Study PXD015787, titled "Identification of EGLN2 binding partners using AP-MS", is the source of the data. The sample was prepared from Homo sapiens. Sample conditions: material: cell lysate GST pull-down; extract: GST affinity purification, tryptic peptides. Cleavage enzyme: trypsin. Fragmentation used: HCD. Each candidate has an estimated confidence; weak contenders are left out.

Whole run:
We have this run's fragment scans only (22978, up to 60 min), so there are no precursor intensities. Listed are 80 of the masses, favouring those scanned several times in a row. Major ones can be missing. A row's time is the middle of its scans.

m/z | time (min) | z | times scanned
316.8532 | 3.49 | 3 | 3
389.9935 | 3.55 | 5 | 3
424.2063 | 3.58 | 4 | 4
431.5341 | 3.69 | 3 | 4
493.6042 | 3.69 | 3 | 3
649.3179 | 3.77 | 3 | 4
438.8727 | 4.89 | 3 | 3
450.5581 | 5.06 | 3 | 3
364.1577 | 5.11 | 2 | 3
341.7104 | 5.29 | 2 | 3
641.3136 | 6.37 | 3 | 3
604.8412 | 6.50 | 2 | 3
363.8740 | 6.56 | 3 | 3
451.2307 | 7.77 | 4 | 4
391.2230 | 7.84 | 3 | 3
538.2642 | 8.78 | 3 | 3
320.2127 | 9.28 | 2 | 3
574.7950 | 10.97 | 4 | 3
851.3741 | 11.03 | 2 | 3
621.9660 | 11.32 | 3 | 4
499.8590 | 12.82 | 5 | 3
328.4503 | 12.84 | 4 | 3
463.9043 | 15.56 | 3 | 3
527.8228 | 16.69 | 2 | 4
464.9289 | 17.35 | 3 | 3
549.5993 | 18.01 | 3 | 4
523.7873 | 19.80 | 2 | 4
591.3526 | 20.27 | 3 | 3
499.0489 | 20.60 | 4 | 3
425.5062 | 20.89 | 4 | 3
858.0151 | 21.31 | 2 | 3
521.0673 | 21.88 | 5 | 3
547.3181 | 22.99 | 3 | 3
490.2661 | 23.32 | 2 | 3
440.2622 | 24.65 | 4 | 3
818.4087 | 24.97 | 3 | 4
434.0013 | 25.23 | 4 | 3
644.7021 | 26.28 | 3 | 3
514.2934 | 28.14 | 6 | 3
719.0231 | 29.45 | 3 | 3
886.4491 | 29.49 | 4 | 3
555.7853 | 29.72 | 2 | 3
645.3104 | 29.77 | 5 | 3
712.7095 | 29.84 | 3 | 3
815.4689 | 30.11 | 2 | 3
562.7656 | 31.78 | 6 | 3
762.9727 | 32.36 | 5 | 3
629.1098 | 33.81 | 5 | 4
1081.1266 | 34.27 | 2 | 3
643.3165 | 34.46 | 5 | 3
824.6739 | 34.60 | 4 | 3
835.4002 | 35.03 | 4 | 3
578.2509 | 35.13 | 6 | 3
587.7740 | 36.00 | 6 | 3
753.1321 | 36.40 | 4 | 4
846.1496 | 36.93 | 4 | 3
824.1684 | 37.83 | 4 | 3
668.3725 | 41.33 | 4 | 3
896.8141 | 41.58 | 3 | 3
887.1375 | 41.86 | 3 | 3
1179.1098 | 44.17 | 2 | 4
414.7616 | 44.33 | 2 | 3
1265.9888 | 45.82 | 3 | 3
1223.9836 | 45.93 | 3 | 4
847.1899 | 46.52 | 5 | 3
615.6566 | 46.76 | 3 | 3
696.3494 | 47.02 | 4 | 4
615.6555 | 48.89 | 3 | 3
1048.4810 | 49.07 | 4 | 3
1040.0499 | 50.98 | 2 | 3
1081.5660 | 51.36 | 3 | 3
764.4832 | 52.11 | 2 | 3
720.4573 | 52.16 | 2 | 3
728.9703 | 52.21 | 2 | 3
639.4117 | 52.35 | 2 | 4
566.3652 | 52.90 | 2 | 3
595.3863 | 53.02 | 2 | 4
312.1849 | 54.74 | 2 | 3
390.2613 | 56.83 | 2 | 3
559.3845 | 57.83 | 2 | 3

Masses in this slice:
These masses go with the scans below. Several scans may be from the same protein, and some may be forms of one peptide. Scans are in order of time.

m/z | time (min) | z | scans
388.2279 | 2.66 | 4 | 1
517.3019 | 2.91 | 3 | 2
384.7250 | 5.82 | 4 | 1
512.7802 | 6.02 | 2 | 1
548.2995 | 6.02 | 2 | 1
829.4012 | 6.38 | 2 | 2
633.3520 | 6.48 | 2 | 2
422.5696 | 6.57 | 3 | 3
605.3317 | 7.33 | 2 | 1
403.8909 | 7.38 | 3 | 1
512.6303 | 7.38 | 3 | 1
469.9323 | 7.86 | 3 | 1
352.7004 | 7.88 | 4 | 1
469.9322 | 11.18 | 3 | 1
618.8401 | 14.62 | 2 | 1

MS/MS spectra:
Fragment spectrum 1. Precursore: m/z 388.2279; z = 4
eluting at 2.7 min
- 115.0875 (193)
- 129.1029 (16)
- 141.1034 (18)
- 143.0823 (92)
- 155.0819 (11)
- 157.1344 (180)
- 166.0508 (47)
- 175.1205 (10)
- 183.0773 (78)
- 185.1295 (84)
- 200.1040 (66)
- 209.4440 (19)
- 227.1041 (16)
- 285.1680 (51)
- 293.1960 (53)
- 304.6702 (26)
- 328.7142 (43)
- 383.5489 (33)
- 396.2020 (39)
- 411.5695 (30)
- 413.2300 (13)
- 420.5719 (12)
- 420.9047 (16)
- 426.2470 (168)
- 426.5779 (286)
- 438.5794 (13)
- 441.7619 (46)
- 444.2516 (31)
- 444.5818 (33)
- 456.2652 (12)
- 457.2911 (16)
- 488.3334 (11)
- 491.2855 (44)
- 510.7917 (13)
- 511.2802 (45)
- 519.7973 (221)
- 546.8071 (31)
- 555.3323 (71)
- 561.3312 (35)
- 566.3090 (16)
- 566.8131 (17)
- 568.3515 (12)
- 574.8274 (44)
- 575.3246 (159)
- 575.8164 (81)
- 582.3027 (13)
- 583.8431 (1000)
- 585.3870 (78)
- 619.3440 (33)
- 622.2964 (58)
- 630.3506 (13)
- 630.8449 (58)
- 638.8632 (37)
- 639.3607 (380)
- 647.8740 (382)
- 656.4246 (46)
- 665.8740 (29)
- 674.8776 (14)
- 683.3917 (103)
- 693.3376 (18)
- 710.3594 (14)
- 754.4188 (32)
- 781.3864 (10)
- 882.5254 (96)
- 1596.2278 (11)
Match: LAAQGARPEAPK(cam)RK (confidence 70%)
From: Prolyl hydroxylase EGLN2 (EGLN2, Q96KS0), if the peptide is right
Assigned peaks: {"y3": 488.3334, "y4": 585.3870, "y4(2+)": 293.1960, "y5": 656.4246, "y5(2+)": 328.7142, "y7": 882.5254, "y7(2+)": 441.7619, "y9(2+)": 555.3323, "y10(2+)": 583.8431, "y11(2+)": 647.8740, "y12(2+)": 683.3917, "b2": 185.1295, "y1-H2O": 129.1029, "y4-NH3": 568.3515, "y10-NH3(2+)": 575.3246, "y11-H2O(2+)": 638.8632, "y11-NH3(2+)": 639.3607, "y12-NH3(2+)": 674.8776, "a2": 157.1344, "internal-AA-CO": 115.0875, "internal-AA": 143.0823, "internal-AQ": 200.1040, "internal-PE": 227.1041, "internal-GAR": 285.1680, "internal-QGAR": 413.2300}

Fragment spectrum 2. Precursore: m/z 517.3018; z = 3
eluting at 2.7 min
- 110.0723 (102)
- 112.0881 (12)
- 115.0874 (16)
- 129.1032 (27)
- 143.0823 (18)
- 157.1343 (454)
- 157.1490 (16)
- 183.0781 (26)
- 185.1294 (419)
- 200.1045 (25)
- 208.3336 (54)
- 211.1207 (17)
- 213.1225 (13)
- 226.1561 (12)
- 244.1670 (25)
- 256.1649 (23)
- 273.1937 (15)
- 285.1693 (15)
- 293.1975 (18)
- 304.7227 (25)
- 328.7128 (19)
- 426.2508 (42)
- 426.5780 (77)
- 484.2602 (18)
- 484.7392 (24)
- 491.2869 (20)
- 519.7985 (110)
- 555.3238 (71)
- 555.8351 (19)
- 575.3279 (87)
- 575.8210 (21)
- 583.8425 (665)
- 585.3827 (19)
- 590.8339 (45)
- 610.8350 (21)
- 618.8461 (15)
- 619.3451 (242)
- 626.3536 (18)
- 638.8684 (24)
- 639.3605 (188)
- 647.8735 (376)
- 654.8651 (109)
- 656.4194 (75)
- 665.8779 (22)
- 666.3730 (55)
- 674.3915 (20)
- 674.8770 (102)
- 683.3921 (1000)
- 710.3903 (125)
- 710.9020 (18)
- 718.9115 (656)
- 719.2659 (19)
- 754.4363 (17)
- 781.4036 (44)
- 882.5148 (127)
Match: LAAQGARPEAPK(cam)RK (confidence 70%)
From: Prolyl hydroxylase EGLN2 (EGLN2, Q96KS0), if the peptide is right
Assigned peaks: {"y4": 585.3827, "y4(2+)": 293.1975, "y5": 656.4194, "y5(2+)": 328.7128, "y7": 882.5148, "y9(2+)": 555.3238, "y10(2+)": 583.8425, "y11(2+)": 647.8735, "y12(2+)": 683.3921, "y13(2+)": 718.9115, "b2": 185.1294, "b3": 256.1649, "y1-H2O": 129.1032, "y10-NH3(2+)": 575.3279, "y11-H2O(2+)": 638.8684, "y11-NH3(2+)": 639.3605, "y12-H2O(2+)": 674.3915, "y12-NH3(2+)": 674.8770, "y13-NH3(2+)": 710.3903, "a2": 157.1343, "internal-AA-CO": 115.0874, "internal-AA": 143.0823, "internal-AQ": 200.1045, "internal-GAR": 285.1693, "imm(R-NH3)": 112.0881}

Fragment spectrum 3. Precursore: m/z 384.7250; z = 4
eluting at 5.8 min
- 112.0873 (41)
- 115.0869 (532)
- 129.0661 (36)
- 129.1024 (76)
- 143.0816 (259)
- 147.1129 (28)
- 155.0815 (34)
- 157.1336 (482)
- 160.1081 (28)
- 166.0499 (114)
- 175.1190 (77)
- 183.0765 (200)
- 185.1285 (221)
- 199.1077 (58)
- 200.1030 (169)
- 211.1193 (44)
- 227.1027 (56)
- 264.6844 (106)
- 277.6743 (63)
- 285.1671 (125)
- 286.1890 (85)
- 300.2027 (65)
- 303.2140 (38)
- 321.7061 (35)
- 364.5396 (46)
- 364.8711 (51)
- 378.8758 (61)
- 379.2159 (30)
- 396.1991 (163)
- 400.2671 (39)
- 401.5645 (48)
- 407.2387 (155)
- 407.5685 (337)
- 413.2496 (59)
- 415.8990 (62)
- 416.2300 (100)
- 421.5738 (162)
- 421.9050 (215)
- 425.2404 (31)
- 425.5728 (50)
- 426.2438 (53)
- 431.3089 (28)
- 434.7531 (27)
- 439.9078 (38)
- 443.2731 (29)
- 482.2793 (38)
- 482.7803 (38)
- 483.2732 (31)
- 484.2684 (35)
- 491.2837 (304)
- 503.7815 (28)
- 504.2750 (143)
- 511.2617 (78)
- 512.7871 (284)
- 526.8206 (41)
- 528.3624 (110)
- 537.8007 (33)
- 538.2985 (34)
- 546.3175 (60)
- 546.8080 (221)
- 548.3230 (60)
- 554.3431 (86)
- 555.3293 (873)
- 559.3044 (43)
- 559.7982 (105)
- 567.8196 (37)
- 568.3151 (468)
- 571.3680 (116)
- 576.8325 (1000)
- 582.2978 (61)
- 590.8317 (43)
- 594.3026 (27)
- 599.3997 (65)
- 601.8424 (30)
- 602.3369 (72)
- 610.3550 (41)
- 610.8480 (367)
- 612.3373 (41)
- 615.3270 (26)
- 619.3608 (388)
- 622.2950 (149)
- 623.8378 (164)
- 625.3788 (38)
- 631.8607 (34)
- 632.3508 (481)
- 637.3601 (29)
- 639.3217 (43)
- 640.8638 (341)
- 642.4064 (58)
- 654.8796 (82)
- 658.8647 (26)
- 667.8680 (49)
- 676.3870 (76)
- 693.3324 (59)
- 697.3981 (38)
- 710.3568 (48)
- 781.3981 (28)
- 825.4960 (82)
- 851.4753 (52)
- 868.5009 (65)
Match: not identified

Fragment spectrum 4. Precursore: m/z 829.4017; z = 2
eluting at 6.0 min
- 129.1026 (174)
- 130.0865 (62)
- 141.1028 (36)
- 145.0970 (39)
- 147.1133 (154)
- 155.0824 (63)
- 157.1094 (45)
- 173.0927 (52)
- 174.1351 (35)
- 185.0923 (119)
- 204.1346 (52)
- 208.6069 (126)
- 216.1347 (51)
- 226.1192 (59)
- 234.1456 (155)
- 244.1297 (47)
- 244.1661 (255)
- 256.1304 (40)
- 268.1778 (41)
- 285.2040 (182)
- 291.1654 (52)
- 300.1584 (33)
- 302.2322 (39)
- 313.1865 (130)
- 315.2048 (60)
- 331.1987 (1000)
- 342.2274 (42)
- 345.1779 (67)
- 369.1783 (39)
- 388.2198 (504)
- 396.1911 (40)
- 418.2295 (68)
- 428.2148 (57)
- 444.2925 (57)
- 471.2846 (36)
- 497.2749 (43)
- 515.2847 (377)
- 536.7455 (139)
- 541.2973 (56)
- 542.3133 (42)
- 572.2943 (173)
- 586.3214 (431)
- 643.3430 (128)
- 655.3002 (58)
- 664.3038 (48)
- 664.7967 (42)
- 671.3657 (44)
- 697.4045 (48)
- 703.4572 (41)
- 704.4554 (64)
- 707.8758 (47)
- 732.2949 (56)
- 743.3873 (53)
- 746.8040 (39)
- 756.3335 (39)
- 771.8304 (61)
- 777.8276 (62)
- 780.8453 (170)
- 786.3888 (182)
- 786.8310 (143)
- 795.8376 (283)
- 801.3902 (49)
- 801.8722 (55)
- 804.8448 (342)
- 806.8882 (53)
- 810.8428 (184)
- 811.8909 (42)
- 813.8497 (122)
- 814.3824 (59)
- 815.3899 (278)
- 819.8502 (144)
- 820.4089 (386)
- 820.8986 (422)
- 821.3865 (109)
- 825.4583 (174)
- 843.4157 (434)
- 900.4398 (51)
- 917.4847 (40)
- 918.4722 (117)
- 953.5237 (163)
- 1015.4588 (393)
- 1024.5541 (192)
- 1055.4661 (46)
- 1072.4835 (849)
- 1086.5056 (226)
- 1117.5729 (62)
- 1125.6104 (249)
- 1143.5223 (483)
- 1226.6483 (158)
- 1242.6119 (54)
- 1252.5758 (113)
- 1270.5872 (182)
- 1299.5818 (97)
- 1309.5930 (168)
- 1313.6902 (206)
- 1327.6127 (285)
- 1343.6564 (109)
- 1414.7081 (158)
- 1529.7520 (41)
Match: RKWAED(cam)GGDAPSPSK (confidence 60%) / RKWAEDGGD(cam)APSPSK (confidence 10%)
These differ only in where the modification sits.
From: Prolyl hydroxylase EGLN2 (EGLN2, Q96KS0), if the peptide is right
Assigned peaks, assuming the first: {"y1": 147.1133, "y2": 234.1456, "y3": 331.1987, "y4": 418.2295, "y5": 515.2847, "y6": 586.3214, "y9": 815.3899, "b2": 285.2040, "b3": 471.2846, "b5": 671.3657, "b6": 843.4157, "b7": 900.4398, "b9": 1072.4835, "b9(2+)": 536.7455, "b10": 1143.5223, "b12": 1327.6127, "b12(2+)": 664.3038, "y1-H2O": 129.1026, "y1-NH3": 130.0865, "y2-H2O": 216.1347, "y3-H2O": 313.1865, "y5-H2O": 497.2749, "b2-NH3": 268.1778, "b9-NH3": 1055.4661, "b12-H2O": 1309.5930, "b12-H2O(2+)": 655.3002, "internal-PS": 185.0923, "internal-APS": 256.1304, "internal-PSPS": 369.1783}

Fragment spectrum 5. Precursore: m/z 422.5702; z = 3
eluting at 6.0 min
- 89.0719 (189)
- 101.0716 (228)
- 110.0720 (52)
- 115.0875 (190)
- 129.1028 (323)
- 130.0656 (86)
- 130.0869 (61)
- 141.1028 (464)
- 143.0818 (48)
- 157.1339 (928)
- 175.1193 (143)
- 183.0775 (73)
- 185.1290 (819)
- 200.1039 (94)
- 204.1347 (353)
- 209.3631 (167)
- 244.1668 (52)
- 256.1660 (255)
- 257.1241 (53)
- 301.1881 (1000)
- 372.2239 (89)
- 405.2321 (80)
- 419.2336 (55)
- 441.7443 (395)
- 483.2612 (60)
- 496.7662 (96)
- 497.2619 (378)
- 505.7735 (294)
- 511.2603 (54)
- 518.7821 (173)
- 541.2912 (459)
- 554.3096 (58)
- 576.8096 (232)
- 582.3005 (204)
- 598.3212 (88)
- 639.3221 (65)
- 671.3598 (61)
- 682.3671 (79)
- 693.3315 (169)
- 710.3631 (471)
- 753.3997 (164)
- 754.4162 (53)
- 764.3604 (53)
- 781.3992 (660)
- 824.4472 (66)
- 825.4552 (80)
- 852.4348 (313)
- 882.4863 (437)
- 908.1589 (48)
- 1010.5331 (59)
Match: unassigned

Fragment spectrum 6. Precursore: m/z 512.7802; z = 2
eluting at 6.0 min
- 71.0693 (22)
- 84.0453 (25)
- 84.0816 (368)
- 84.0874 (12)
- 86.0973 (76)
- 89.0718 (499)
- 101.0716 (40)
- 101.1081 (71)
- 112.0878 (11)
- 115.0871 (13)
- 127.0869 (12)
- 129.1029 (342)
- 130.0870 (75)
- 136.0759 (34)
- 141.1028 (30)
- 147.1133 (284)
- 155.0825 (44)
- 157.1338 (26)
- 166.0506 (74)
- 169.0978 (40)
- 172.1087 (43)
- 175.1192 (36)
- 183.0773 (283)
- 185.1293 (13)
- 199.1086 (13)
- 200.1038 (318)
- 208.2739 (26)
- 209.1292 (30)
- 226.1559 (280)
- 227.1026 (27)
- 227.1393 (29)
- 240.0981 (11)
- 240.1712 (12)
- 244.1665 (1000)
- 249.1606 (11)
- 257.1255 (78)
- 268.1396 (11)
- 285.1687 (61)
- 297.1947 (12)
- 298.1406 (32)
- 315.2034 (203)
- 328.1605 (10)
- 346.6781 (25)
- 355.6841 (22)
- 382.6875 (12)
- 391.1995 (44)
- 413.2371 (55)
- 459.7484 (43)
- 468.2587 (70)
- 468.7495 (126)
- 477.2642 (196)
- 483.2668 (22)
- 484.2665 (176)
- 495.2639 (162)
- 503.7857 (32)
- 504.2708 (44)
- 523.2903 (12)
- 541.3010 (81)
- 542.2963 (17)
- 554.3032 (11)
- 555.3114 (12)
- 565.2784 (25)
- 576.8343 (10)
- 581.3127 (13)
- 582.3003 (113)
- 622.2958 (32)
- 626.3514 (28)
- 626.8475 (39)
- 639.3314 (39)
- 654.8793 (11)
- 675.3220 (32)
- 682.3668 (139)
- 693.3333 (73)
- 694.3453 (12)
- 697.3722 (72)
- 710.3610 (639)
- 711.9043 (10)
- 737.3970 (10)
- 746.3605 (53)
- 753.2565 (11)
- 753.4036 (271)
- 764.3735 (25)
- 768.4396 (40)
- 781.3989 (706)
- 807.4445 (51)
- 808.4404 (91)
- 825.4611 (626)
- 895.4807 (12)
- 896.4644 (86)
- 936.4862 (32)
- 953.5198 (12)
Match: AQGARPEAPK (confidence 99%)
From: Prolyl hydroxylase EGLN2 (EGLN2, Q96KS0)
Assigned peaks: {"y1": 147.1133, "y2": 244.1665, "y3": 315.2034, "y5": 541.3010, "y7": 768.4396, "y8": 825.4611, "y8(2+)": 413.2371, "y9": 953.5198, "y9(2+)": 477.2642, "b2": 200.1038, "b3": 257.1255, "b4": 328.1605, "b5": 484.2665, "b6": 581.3127, "b7": 710.3610, "b7(2+)": 355.6841, "b8": 781.3989, "b8(2+)": 391.1995, "y1-H2O": 129.1029, "y1-NH3": 130.0870, "y2-H2O": 226.1559, "y2-NH3": 227.1393, "y3-H2O": 297.1947, "y5-H2O": 523.2903, "y8-H2O": 807.4445, "y8-NH3": 808.4404, "y9-NH3": 936.4862, "y9-H2O(2+)": 468.2587, "y9-NH3(2+)": 468.7495, "b2-NH3": 183.0773, "b3-NH3": 240.0981, "b7-NH3": 693.3333, "b7-H2O(2+)": 346.6781, "b8-NH3": 764.3735, "b8-NH3(2+)": 382.6875, "a2": 172.1087, "a7": 682.3668, "a8": 753.4036, "precursor-NH3(2+)": 504.2708, "internal-AP-CO": 141.1028, "internal-AP": 169.0978, "internal-PE-CO": 199.1086, "internal-PE": 227.1026, "internal-GAR": 285.1687, "internal-PEA": 298.1406, "imm(E-H2O)": 84.0453, "imm(K-NH3)": 84.0816, "imm(Q)": 101.0716, "imm(K)": 101.1081, "imm(R-NH3)": 112.0878}

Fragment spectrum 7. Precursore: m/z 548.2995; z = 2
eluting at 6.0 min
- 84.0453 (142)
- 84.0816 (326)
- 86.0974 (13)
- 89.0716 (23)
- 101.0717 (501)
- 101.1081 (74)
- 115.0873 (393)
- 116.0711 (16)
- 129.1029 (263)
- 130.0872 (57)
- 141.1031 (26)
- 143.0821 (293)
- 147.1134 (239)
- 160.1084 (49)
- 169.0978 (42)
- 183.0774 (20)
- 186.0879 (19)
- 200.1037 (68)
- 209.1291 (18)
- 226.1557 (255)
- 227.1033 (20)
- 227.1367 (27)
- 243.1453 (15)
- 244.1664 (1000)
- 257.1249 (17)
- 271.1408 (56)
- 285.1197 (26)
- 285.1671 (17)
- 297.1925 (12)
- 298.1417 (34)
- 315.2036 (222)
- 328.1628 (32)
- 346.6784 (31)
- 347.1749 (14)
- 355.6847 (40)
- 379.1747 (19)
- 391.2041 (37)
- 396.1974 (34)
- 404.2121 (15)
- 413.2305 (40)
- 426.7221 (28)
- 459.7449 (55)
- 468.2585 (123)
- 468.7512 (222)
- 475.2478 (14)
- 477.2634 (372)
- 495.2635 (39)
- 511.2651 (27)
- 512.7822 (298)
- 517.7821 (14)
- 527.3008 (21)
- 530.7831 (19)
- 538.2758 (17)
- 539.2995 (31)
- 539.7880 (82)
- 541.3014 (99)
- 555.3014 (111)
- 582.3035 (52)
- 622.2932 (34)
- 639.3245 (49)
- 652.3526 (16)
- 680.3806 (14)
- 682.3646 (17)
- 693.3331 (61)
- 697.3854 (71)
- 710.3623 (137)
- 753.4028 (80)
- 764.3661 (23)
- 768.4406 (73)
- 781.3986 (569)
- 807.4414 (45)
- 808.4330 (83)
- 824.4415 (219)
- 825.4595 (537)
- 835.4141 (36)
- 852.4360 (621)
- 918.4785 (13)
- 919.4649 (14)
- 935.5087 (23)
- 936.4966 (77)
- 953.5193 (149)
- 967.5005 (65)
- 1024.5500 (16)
Against scan 6, the neutral mass is about 71.04 Da heavier. The peaks in common include scan 6's y2, y3, y5, y7, y8, y8(2+), y9 and y9(2+). Moved by the same mass: that scan's b2 to 271.1408 (b3 here), b3 to 328.1628 (b4 here), b5 to 555.3014 (b6 here), b6 to 652.3526 (b7 here), b7 to 781.3986 (b8 here).
Match: AAQGARPEAPK (confidence 99%)
From: Prolyl hydroxylase EGLN2 (EGLN2, Q96KS0)
Assigned peaks: {"y1": 147.1134, "y2": 244.1664, "y3": 315.2036, "y5": 541.3014, "y7": 768.4406, "y8": 825.4595, "y8(2+)": 413.2305, "y9": 953.5193, "y9(2+)": 477.2634, "y10": 1024.5500, "y10(2+)": 512.7822, "b2": 143.0821, "b3": 271.1408, "b4": 328.1628, "b6": 555.3014, "b7": 652.3526, "b8": 781.3986, "b8(2+)": 391.2041, "b9": 852.4360, "b9(2+)": 426.7221, "b10(2+)": 475.2478, "y1-H2O": 129.1029, "y1-NH3": 130.0872, "y2-H2O": 226.1557, "y2-NH3": 227.1367, "y3-H2O": 297.1925, "y6-NH3": 680.3806, "y8-NH3": 808.4330, "y9-H2O": 935.5087, "y9-NH3": 936.4966, "y9-H2O(2+)": 468.2585, "y9-NH3(2+)": 468.7512, "b6-NH3": 538.2758, "b8-NH3": 764.3661, "b9-NH3": 835.4141, "a2": 115.0873, "a3": 243.1453, "a8": 753.4028, "a9": 824.4415, "precursor-H2O(2+)": 539.2995, "precursor-NH3(2+)": 539.7880, "internal-AP-CO": 141.1031, "internal-AP": 169.0978, "internal-QG": 186.0879, "internal-AQ": 200.1037, "internal-PE": 227.1033, "internal-AQG": 257.1249, "internal-GAR": 285.1671, "internal-PEA": 298.1417, "imm(E-H2O)": 84.0453, "imm(K-NH3)": 84.0816, "imm(Q)": 101.0717, "imm(K)": 101.1081}

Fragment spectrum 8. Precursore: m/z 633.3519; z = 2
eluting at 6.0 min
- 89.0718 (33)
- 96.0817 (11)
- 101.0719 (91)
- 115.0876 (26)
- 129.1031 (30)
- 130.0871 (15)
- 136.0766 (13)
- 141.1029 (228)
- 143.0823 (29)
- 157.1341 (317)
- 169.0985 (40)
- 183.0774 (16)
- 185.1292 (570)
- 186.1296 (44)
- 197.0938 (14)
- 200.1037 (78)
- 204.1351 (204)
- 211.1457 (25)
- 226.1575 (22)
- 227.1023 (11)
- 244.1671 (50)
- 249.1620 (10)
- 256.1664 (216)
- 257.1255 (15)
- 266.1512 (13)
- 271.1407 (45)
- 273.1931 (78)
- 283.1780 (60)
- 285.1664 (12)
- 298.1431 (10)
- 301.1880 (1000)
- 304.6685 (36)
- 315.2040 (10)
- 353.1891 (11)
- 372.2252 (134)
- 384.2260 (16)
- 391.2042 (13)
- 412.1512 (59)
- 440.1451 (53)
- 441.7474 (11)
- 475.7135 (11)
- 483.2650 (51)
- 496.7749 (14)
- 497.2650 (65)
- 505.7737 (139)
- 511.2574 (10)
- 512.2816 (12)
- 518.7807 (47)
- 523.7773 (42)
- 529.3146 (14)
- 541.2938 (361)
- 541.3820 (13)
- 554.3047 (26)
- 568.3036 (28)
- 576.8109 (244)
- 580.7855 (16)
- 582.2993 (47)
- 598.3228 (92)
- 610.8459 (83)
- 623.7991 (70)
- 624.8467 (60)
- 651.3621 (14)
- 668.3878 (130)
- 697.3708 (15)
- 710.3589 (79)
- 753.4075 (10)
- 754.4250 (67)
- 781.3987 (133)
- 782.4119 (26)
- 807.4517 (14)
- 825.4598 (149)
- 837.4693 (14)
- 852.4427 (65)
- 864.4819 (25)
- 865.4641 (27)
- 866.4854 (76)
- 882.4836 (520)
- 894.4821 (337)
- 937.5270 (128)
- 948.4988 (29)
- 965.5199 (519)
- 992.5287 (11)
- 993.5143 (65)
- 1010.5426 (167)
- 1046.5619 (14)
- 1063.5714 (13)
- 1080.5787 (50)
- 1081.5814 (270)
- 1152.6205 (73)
Match: not identified

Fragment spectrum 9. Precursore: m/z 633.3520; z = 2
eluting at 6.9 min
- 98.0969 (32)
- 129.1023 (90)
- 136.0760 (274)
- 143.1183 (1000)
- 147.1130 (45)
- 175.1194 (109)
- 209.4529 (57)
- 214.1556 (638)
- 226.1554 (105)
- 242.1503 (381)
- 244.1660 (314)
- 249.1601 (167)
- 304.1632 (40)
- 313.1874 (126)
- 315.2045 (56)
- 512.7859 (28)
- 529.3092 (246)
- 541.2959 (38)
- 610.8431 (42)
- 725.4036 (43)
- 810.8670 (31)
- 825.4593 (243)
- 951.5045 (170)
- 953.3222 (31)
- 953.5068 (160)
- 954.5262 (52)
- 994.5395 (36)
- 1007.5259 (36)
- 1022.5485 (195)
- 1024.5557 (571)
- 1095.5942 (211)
Against scan 7, this peptide measures about 170.11 Da heavier. The peaks in common include scan 7's y1, y2, y3, y5, y8, y9, y10 and y10(2+). Shifted by that mass: scan 7's b2 to 313.1874 (b3 here), b6 to 725.4036 (b7 here), b8 to 951.5045 (b9 here), b9 to 1022.5485 (b10 here).
Match: (cam)-LAAQGARPEAPK (confidence 80%)
From: Prolyl hydroxylase EGLN2 (EGLN2, Q96KS0), if the peptide is right
Assigned peaks: {"y1": 147.1130, "y2": 244.1660, "y3": 315.2045, "y5": 541.2959, "y8": 825.4593, "y9": 953.5068, "y10": 1024.5557, "y10(2+)": 512.7859, "y11": 1095.5942, "b2": 242.1503, "b3": 313.1874, "b7": 725.4036, "b9": 951.5045, "b10": 1022.5485, "y1-H2O": 129.1023, "y2-H2O": 226.1554, "y10-NH3": 1007.5259, "a1": 143.1183, "a2": 214.1556, "a10": 994.5395}

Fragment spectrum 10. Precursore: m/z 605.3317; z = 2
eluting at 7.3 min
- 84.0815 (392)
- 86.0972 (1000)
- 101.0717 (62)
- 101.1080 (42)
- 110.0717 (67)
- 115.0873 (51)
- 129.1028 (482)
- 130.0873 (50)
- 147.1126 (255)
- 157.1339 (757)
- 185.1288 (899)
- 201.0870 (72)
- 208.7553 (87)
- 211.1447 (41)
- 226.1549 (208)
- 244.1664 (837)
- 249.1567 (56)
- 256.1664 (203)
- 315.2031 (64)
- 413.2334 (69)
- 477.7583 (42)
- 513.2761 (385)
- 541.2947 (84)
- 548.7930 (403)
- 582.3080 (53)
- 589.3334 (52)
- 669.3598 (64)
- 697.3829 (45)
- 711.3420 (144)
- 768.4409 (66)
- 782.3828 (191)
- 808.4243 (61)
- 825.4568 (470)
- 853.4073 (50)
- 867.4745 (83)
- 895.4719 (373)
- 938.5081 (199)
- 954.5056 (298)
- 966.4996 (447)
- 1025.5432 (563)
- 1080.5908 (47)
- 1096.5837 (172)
Against scan 7, this peptide measures about 114.06 Da heavier. Recurring here: that scan's y1, y2, y3, y5, y7, y8 and y8(2+). Moved by the same mass: that scan's b6 to 669.3598 (b7 here), b8 to 895.4719 (b9 here), b9 to 966.4996 (b10 here).
Match: LAAQ(deam)GARPEAPK (confidence 99%)
From: Prolyl hydroxylase EGLN2 (EGLN2, Q96KS0)
Assigned peaks: {"y1": 147.1126, "y2": 244.1664, "y3": 315.2031, "y5": 541.2947, "y7": 768.4409, "y8": 825.4568, "y8(2+)": 413.2334, "y9": 954.5056, "y9(2+)": 477.7583, "y10": 1025.5432, "y11": 1096.5837, "y11(2+)": 548.7930, "b2": 185.1288, "b3": 256.1664, "b6": 513.2761, "b7": 669.3598, "b9": 895.4719, "b10": 966.4996, "y1-H2O": 129.1028, "y1-NH3": 130.0873, "y2-H2O": 226.1549, "y8-NH3": 808.4243, "a2": 157.1339, "a9": 867.4745, "a10": 938.5081, "internal-AQ(deam)": 201.0870, "imm(K-NH3)": 84.0815, "imm(L/I)": 86.0972, "imm(K)": 101.1080}

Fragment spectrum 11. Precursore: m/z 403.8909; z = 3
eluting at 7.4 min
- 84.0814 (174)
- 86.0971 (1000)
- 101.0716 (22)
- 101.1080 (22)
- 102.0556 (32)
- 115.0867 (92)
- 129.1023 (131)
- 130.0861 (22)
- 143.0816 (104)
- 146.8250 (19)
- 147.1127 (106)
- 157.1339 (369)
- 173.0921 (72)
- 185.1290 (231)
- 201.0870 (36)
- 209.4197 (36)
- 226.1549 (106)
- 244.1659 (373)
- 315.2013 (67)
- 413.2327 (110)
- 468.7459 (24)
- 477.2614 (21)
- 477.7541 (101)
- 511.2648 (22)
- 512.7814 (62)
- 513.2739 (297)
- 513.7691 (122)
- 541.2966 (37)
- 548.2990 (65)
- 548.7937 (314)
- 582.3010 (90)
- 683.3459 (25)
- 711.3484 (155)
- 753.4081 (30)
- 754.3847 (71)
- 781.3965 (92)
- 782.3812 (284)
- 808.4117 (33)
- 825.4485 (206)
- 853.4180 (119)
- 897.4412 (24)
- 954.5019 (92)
Same neutral mass as scan 10, in a different charge state and at about the same time. Recurring here: scan 10's y2, y3, y5, y8, y8(2+), y9, y9(2+) and y11(2+).
Match: LAAQ(deam)GARPEAPK (confidence 98%)
From: Prolyl hydroxylase EGLN2 (EGLN2, Q96KS0)
Assigned peaks: {"y1": 147.1127, "y2": 244.1659, "y3": 315.2013, "y5": 541.2966, "y8": 825.4485, "y8(2+)": 413.2327, "y9": 954.5019, "y9(2+)": 477.7541, "y11(2+)": 548.7937, "b2": 185.1290, "b6": 513.2739, "y1-H2O": 129.1023, "y1-NH3": 130.0861, "y2-H2O": 226.1549, "y9-H2O(2+)": 468.7459, "a2": 157.1339, "internal-AA-CO": 115.0867, "internal-AA": 143.0816, "internal-AQ(deam)-CO": 173.0921, "internal-AQ(deam)": 201.0870, "imm(K-NH3)": 84.0814, "imm(L/I)": 86.0971, "imm(K)": 101.1080, "imm(E)": 102.0556}

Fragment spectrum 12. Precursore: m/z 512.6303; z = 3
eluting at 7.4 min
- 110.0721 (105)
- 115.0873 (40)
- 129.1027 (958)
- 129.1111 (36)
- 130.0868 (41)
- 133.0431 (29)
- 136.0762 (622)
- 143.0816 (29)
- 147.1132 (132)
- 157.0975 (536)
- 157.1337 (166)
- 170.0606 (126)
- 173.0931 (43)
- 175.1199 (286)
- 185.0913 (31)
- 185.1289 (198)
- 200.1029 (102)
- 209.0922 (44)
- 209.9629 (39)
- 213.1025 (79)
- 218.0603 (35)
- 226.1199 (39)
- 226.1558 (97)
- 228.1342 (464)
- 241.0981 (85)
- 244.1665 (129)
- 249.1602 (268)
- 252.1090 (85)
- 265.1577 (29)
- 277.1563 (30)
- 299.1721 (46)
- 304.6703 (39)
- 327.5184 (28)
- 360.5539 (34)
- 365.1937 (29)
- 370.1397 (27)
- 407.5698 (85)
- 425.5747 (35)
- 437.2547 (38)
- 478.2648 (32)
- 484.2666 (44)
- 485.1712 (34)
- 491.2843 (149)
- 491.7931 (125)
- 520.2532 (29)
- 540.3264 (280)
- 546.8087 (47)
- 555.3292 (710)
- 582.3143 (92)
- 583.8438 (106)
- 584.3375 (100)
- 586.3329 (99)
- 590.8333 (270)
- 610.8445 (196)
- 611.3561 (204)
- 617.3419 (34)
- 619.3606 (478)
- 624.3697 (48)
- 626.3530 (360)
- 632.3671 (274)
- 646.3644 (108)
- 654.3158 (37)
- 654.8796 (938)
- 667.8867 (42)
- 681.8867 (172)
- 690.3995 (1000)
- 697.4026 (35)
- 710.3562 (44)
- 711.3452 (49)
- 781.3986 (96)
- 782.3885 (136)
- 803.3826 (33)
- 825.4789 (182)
Match: (carb)-LAAQGARPEAPKRK (confidence 80%)
From: Prolyl hydroxylase EGLN2 (EGLN2, Q96KS0), if the peptide is right
Assigned peaks: {"y1": 147.1132, "y10(2+)": 555.3292, "y11(2+)": 619.3606, "y12(2+)": 654.8796, "y13(2+)": 690.3995, "b1": 157.0975, "b2": 228.1342, "b3": 299.1721, "b12(2+)": 617.3419, "y1-NH3": 130.0868, "y11-NH3(2+)": 610.8445, "y12-NH3(2+)": 646.3644, "y13-NH3(2+)": 681.8867, "a1": 129.1027, "internal-AA-CO": 115.0873, "internal-AA": 143.0816, "internal-AQ": 200.1029, "internal-PK": 226.1558}

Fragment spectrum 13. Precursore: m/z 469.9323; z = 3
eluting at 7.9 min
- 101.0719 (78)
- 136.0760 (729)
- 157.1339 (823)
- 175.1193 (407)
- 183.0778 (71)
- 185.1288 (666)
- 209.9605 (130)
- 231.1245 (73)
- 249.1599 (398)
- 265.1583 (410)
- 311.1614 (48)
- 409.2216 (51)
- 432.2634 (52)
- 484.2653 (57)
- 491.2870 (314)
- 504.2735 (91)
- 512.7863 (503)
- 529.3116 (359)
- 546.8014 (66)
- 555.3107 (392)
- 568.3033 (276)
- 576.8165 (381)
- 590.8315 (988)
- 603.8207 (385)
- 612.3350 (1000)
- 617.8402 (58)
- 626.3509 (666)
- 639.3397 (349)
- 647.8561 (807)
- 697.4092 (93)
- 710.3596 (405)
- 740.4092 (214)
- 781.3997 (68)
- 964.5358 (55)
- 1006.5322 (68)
Relative to scan 11, the neutral mass is about 198.12 Da heavier. Recurring here: scan 11's b2. Shifted by that mass, divided by the ion's charge: that scan's y9(2+) to 576.8165 (y10(2+) here), y11(2+) to 647.8561 (y12(2+) here).
Match: LAAQGARPEAPK(carb)R (confidence 75%)
From: Prolyl hydroxylase EGLN2 (EGLN2, Q96KS0), if the peptide is right
Assigned peaks: {"y1": 175.1193, "y6": 740.4092, "y9(2+)": 512.7863, "y10(2+)": 576.8165, "y11(2+)": 612.3350, "y12(2+)": 647.8561, "b2": 185.1288, "y9-NH3(2+)": 504.2735, "y10-NH3(2+)": 568.3033, "y11-NH3(2+)": 603.8207, "y12-NH3(2+)": 639.3397, "a2": 157.1339, "imm(Q)": 101.0719}

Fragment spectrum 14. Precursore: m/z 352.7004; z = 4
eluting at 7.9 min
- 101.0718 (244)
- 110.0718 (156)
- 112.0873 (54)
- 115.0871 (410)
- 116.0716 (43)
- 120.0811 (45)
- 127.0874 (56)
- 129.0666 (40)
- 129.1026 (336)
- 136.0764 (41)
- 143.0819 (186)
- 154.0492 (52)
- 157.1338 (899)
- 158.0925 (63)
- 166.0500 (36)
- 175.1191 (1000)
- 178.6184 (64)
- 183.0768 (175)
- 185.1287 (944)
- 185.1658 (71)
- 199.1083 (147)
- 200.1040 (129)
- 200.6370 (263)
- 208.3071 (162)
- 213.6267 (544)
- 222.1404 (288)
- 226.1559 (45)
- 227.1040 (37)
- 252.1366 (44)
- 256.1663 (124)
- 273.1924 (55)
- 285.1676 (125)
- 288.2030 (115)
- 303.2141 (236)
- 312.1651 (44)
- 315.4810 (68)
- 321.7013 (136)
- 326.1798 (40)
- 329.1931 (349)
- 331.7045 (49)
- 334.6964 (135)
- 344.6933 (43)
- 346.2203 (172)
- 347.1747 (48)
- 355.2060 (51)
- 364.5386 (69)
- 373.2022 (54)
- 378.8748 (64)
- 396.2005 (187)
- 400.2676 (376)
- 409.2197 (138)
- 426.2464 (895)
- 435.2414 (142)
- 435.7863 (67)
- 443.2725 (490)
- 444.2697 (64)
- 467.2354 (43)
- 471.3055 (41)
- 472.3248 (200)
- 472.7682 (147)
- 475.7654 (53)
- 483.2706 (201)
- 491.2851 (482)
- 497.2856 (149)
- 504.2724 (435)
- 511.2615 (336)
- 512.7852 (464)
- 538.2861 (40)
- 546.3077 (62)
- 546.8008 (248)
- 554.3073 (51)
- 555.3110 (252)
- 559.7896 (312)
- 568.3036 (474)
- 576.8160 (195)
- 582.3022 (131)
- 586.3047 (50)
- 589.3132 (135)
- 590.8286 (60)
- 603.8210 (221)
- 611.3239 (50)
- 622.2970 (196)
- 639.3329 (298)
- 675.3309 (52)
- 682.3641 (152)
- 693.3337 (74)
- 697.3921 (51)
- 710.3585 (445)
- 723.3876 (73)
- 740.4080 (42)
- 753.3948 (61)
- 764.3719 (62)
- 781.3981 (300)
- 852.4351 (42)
Against scan 10, this peptide measures about 198.12 Da heavier. The peaks in common include that scan's b2 and b3. Moved by the same mass, divided by the ion's charge: scan 10's y9(2+) to 576.8160 (y10(2+) here).
Match: LAAQGARPEAPK(carb)R (confidence 90%)
From: Prolyl hydroxylase EGLN2 (EGLN2, Q96KS0)
Assigned peaks: {"y1": 175.1191, "y2": 346.2203, "y3": 443.2725, "y3(2+)": 222.1404, "y6": 740.4080, "y9(2+)": 512.7852, "y10(2+)": 576.8160, "b2": 185.1287, "b3": 256.1663, "b7(2+)": 334.6964, "y1-NH3": 158.0925, "y2-NH3": 329.1931, "y3-NH3": 426.2464, "y3-NH3(2+)": 213.6267, "y4-NH3": 497.2856, "y8-NH3(2+)": 475.7654, "y9-NH3(2+)": 504.2724, "y10-NH3(2+)": 568.3036, "y11-NH3(2+)": 603.8210, "b7-NH3(2+)": 326.1798, "a2": 157.1338, "internal-AA-CO": 115.0871, "internal-GA": 129.0666, "internal-AA": 143.0819, "internal-PE-CO": 199.1083, "internal-AQ": 200.1040, "internal-PE": 227.1040, "internal-GAR": 285.1676, "imm(Q)": 101.0718, "imm(R-NH3)": 112.0873}

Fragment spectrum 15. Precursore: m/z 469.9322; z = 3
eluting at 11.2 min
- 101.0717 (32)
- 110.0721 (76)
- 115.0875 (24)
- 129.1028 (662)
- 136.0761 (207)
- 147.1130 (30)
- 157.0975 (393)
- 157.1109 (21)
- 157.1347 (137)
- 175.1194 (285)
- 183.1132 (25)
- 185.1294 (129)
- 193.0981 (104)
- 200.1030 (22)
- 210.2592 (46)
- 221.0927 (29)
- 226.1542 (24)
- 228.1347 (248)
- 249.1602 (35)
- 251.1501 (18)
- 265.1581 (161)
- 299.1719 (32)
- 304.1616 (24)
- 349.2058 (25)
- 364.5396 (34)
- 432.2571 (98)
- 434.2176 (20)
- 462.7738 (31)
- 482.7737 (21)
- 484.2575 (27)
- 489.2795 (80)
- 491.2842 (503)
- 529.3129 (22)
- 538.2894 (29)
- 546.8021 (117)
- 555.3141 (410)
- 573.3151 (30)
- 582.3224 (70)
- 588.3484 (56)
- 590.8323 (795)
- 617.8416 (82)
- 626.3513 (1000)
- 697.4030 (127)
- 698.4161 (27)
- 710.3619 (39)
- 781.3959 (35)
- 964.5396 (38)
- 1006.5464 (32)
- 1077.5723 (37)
Match: (carb)-LAAQGARPEAPKR (confidence 85%)
From: Prolyl hydroxylase EGLN2 (EGLN2, Q96KS0)
Assigned peaks: {"y1": 175.1194, "y6": 697.4030, "y6(2+)": 349.2058, "y8(2+)": 462.7738, "y9(2+)": 491.2842, "y10(2+)": 555.3141, "y11(2+)": 590.8323, "y12(2+)": 626.3513, "b1": 157.0975, "b2": 228.1347, "b3": 299.1719, "b5": 484.2575, "y9-NH3": 964.5396, "y9-NH3(2+)": 482.7737, "y10-NH3(2+)": 546.8021, "y11-NH3(2+)": 582.3224, "y12-NH3(2+)": 617.8416, "a1": 129.1028, "internal-AQ": 200.1030, "internal-PK": 226.1542, "imm(Q)": 101.0717}

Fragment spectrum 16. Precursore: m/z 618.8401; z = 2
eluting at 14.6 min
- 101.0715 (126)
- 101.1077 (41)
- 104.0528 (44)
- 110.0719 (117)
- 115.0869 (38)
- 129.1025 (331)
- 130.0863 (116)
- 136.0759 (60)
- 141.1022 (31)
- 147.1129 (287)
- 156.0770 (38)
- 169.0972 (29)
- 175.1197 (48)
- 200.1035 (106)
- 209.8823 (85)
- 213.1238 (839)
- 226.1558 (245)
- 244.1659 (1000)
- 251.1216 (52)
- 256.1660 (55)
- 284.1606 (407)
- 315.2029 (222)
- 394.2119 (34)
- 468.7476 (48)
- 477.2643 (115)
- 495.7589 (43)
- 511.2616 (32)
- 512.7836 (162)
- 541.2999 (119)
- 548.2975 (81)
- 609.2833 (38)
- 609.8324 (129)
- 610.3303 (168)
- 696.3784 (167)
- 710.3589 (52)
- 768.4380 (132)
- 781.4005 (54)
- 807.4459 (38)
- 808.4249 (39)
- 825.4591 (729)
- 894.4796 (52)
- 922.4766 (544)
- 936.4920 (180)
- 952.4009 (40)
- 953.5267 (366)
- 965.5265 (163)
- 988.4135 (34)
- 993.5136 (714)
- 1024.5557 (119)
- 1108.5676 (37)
Against scan 11, this peptide measures about 27.01 Da heavier. The peaks in common include scan 11's y1, y2, y3, y5 and y8.
Match: (fo)-LAAQGARPEAPK (confidence 90%)
From: Prolyl hydroxylase EGLN2 (EGLN2, Q96KS0)
Assigned peaks: {"y1": 147.1129, "y2": 244.1659, "y3": 315.2029, "y5": 541.2999, "y7": 768.4380, "y8": 825.4591, "y9": 953.5267, "y9(2+)": 477.2643, "y10": 1024.5557, "y10(2+)": 512.7836, "y11(2+)": 548.2975, "b2": 213.1238, "b3": 284.1606, "b7": 696.3784, "b9": 922.4766, "b10": 993.5136, "y1-H2O": 129.1025, "y1-NH3": 130.0863, "y2-H2O": 226.1558, "y8-H2O": 807.4459, "y8-NH3": 808.4249, "y9-NH3": 936.4920, "y9-NH3(2+)": 468.7476, "b4-H2O": 394.2119, "a3": 256.1660, "a9": 894.4796, "precursor-H2O(2+)": 609.8324, "precursor-NH3(2+)": 610.3303, "internal-AP-CO": 141.1022, "internal-AP": 169.0972, "internal-AQ": 200.1035, "imm(Q)": 101.0715, "imm(K)": 101.1077}

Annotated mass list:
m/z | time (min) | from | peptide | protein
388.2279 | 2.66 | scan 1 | LAAQGARPEAPK(cam)RK (uncertain) | EGLN2, if the peptide is right
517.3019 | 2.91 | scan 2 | LAAQGARPEAPK(cam)RK (uncertain) | EGLN2, if the peptide is right
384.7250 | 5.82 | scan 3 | not assigned | -
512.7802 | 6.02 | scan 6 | AQGARPEAPK | EGLN2
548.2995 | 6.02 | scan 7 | AAQGARPEAPK | EGLN2
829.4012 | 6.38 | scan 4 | RKWAED(cam)GGDAPSPSK (uncertain) | EGLN2, if the peptide is right
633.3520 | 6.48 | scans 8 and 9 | (cam)-LAAQGARPEAPK (uncertain) | EGLN2, if the peptide is right
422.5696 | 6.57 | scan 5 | not assigned | -
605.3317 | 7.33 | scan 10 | LAAQ(deam)GARPEAPK | EGLN2
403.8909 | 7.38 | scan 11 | LAAQ(deam)GARPEAPK | EGLN2
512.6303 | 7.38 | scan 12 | (carb)-LAAQGARPEAPKRK (uncertain) | EGLN2, if the peptide is right
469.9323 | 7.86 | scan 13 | LAAQGARPEAPK(carb)R (uncertain) | EGLN2, if the peptide is right
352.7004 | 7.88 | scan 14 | LAAQGARPEAPK(carb)R | EGLN2
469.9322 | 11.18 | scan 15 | (carb)-LAAQGARPEAPKR | EGLN2
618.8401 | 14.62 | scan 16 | (fo)-LAAQGARPEAPK | EGLN2

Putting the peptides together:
- Scans 6, 7, 10, 11, 14, 15 and 16: 4 peptides of Prolyl hydroxylase EGLN2 (EGLN2, Q96KS0). These scans cover residues 107-119 of its 407 residues. Scans 1, 2, 4, 9, 12 and 13 may belong here too.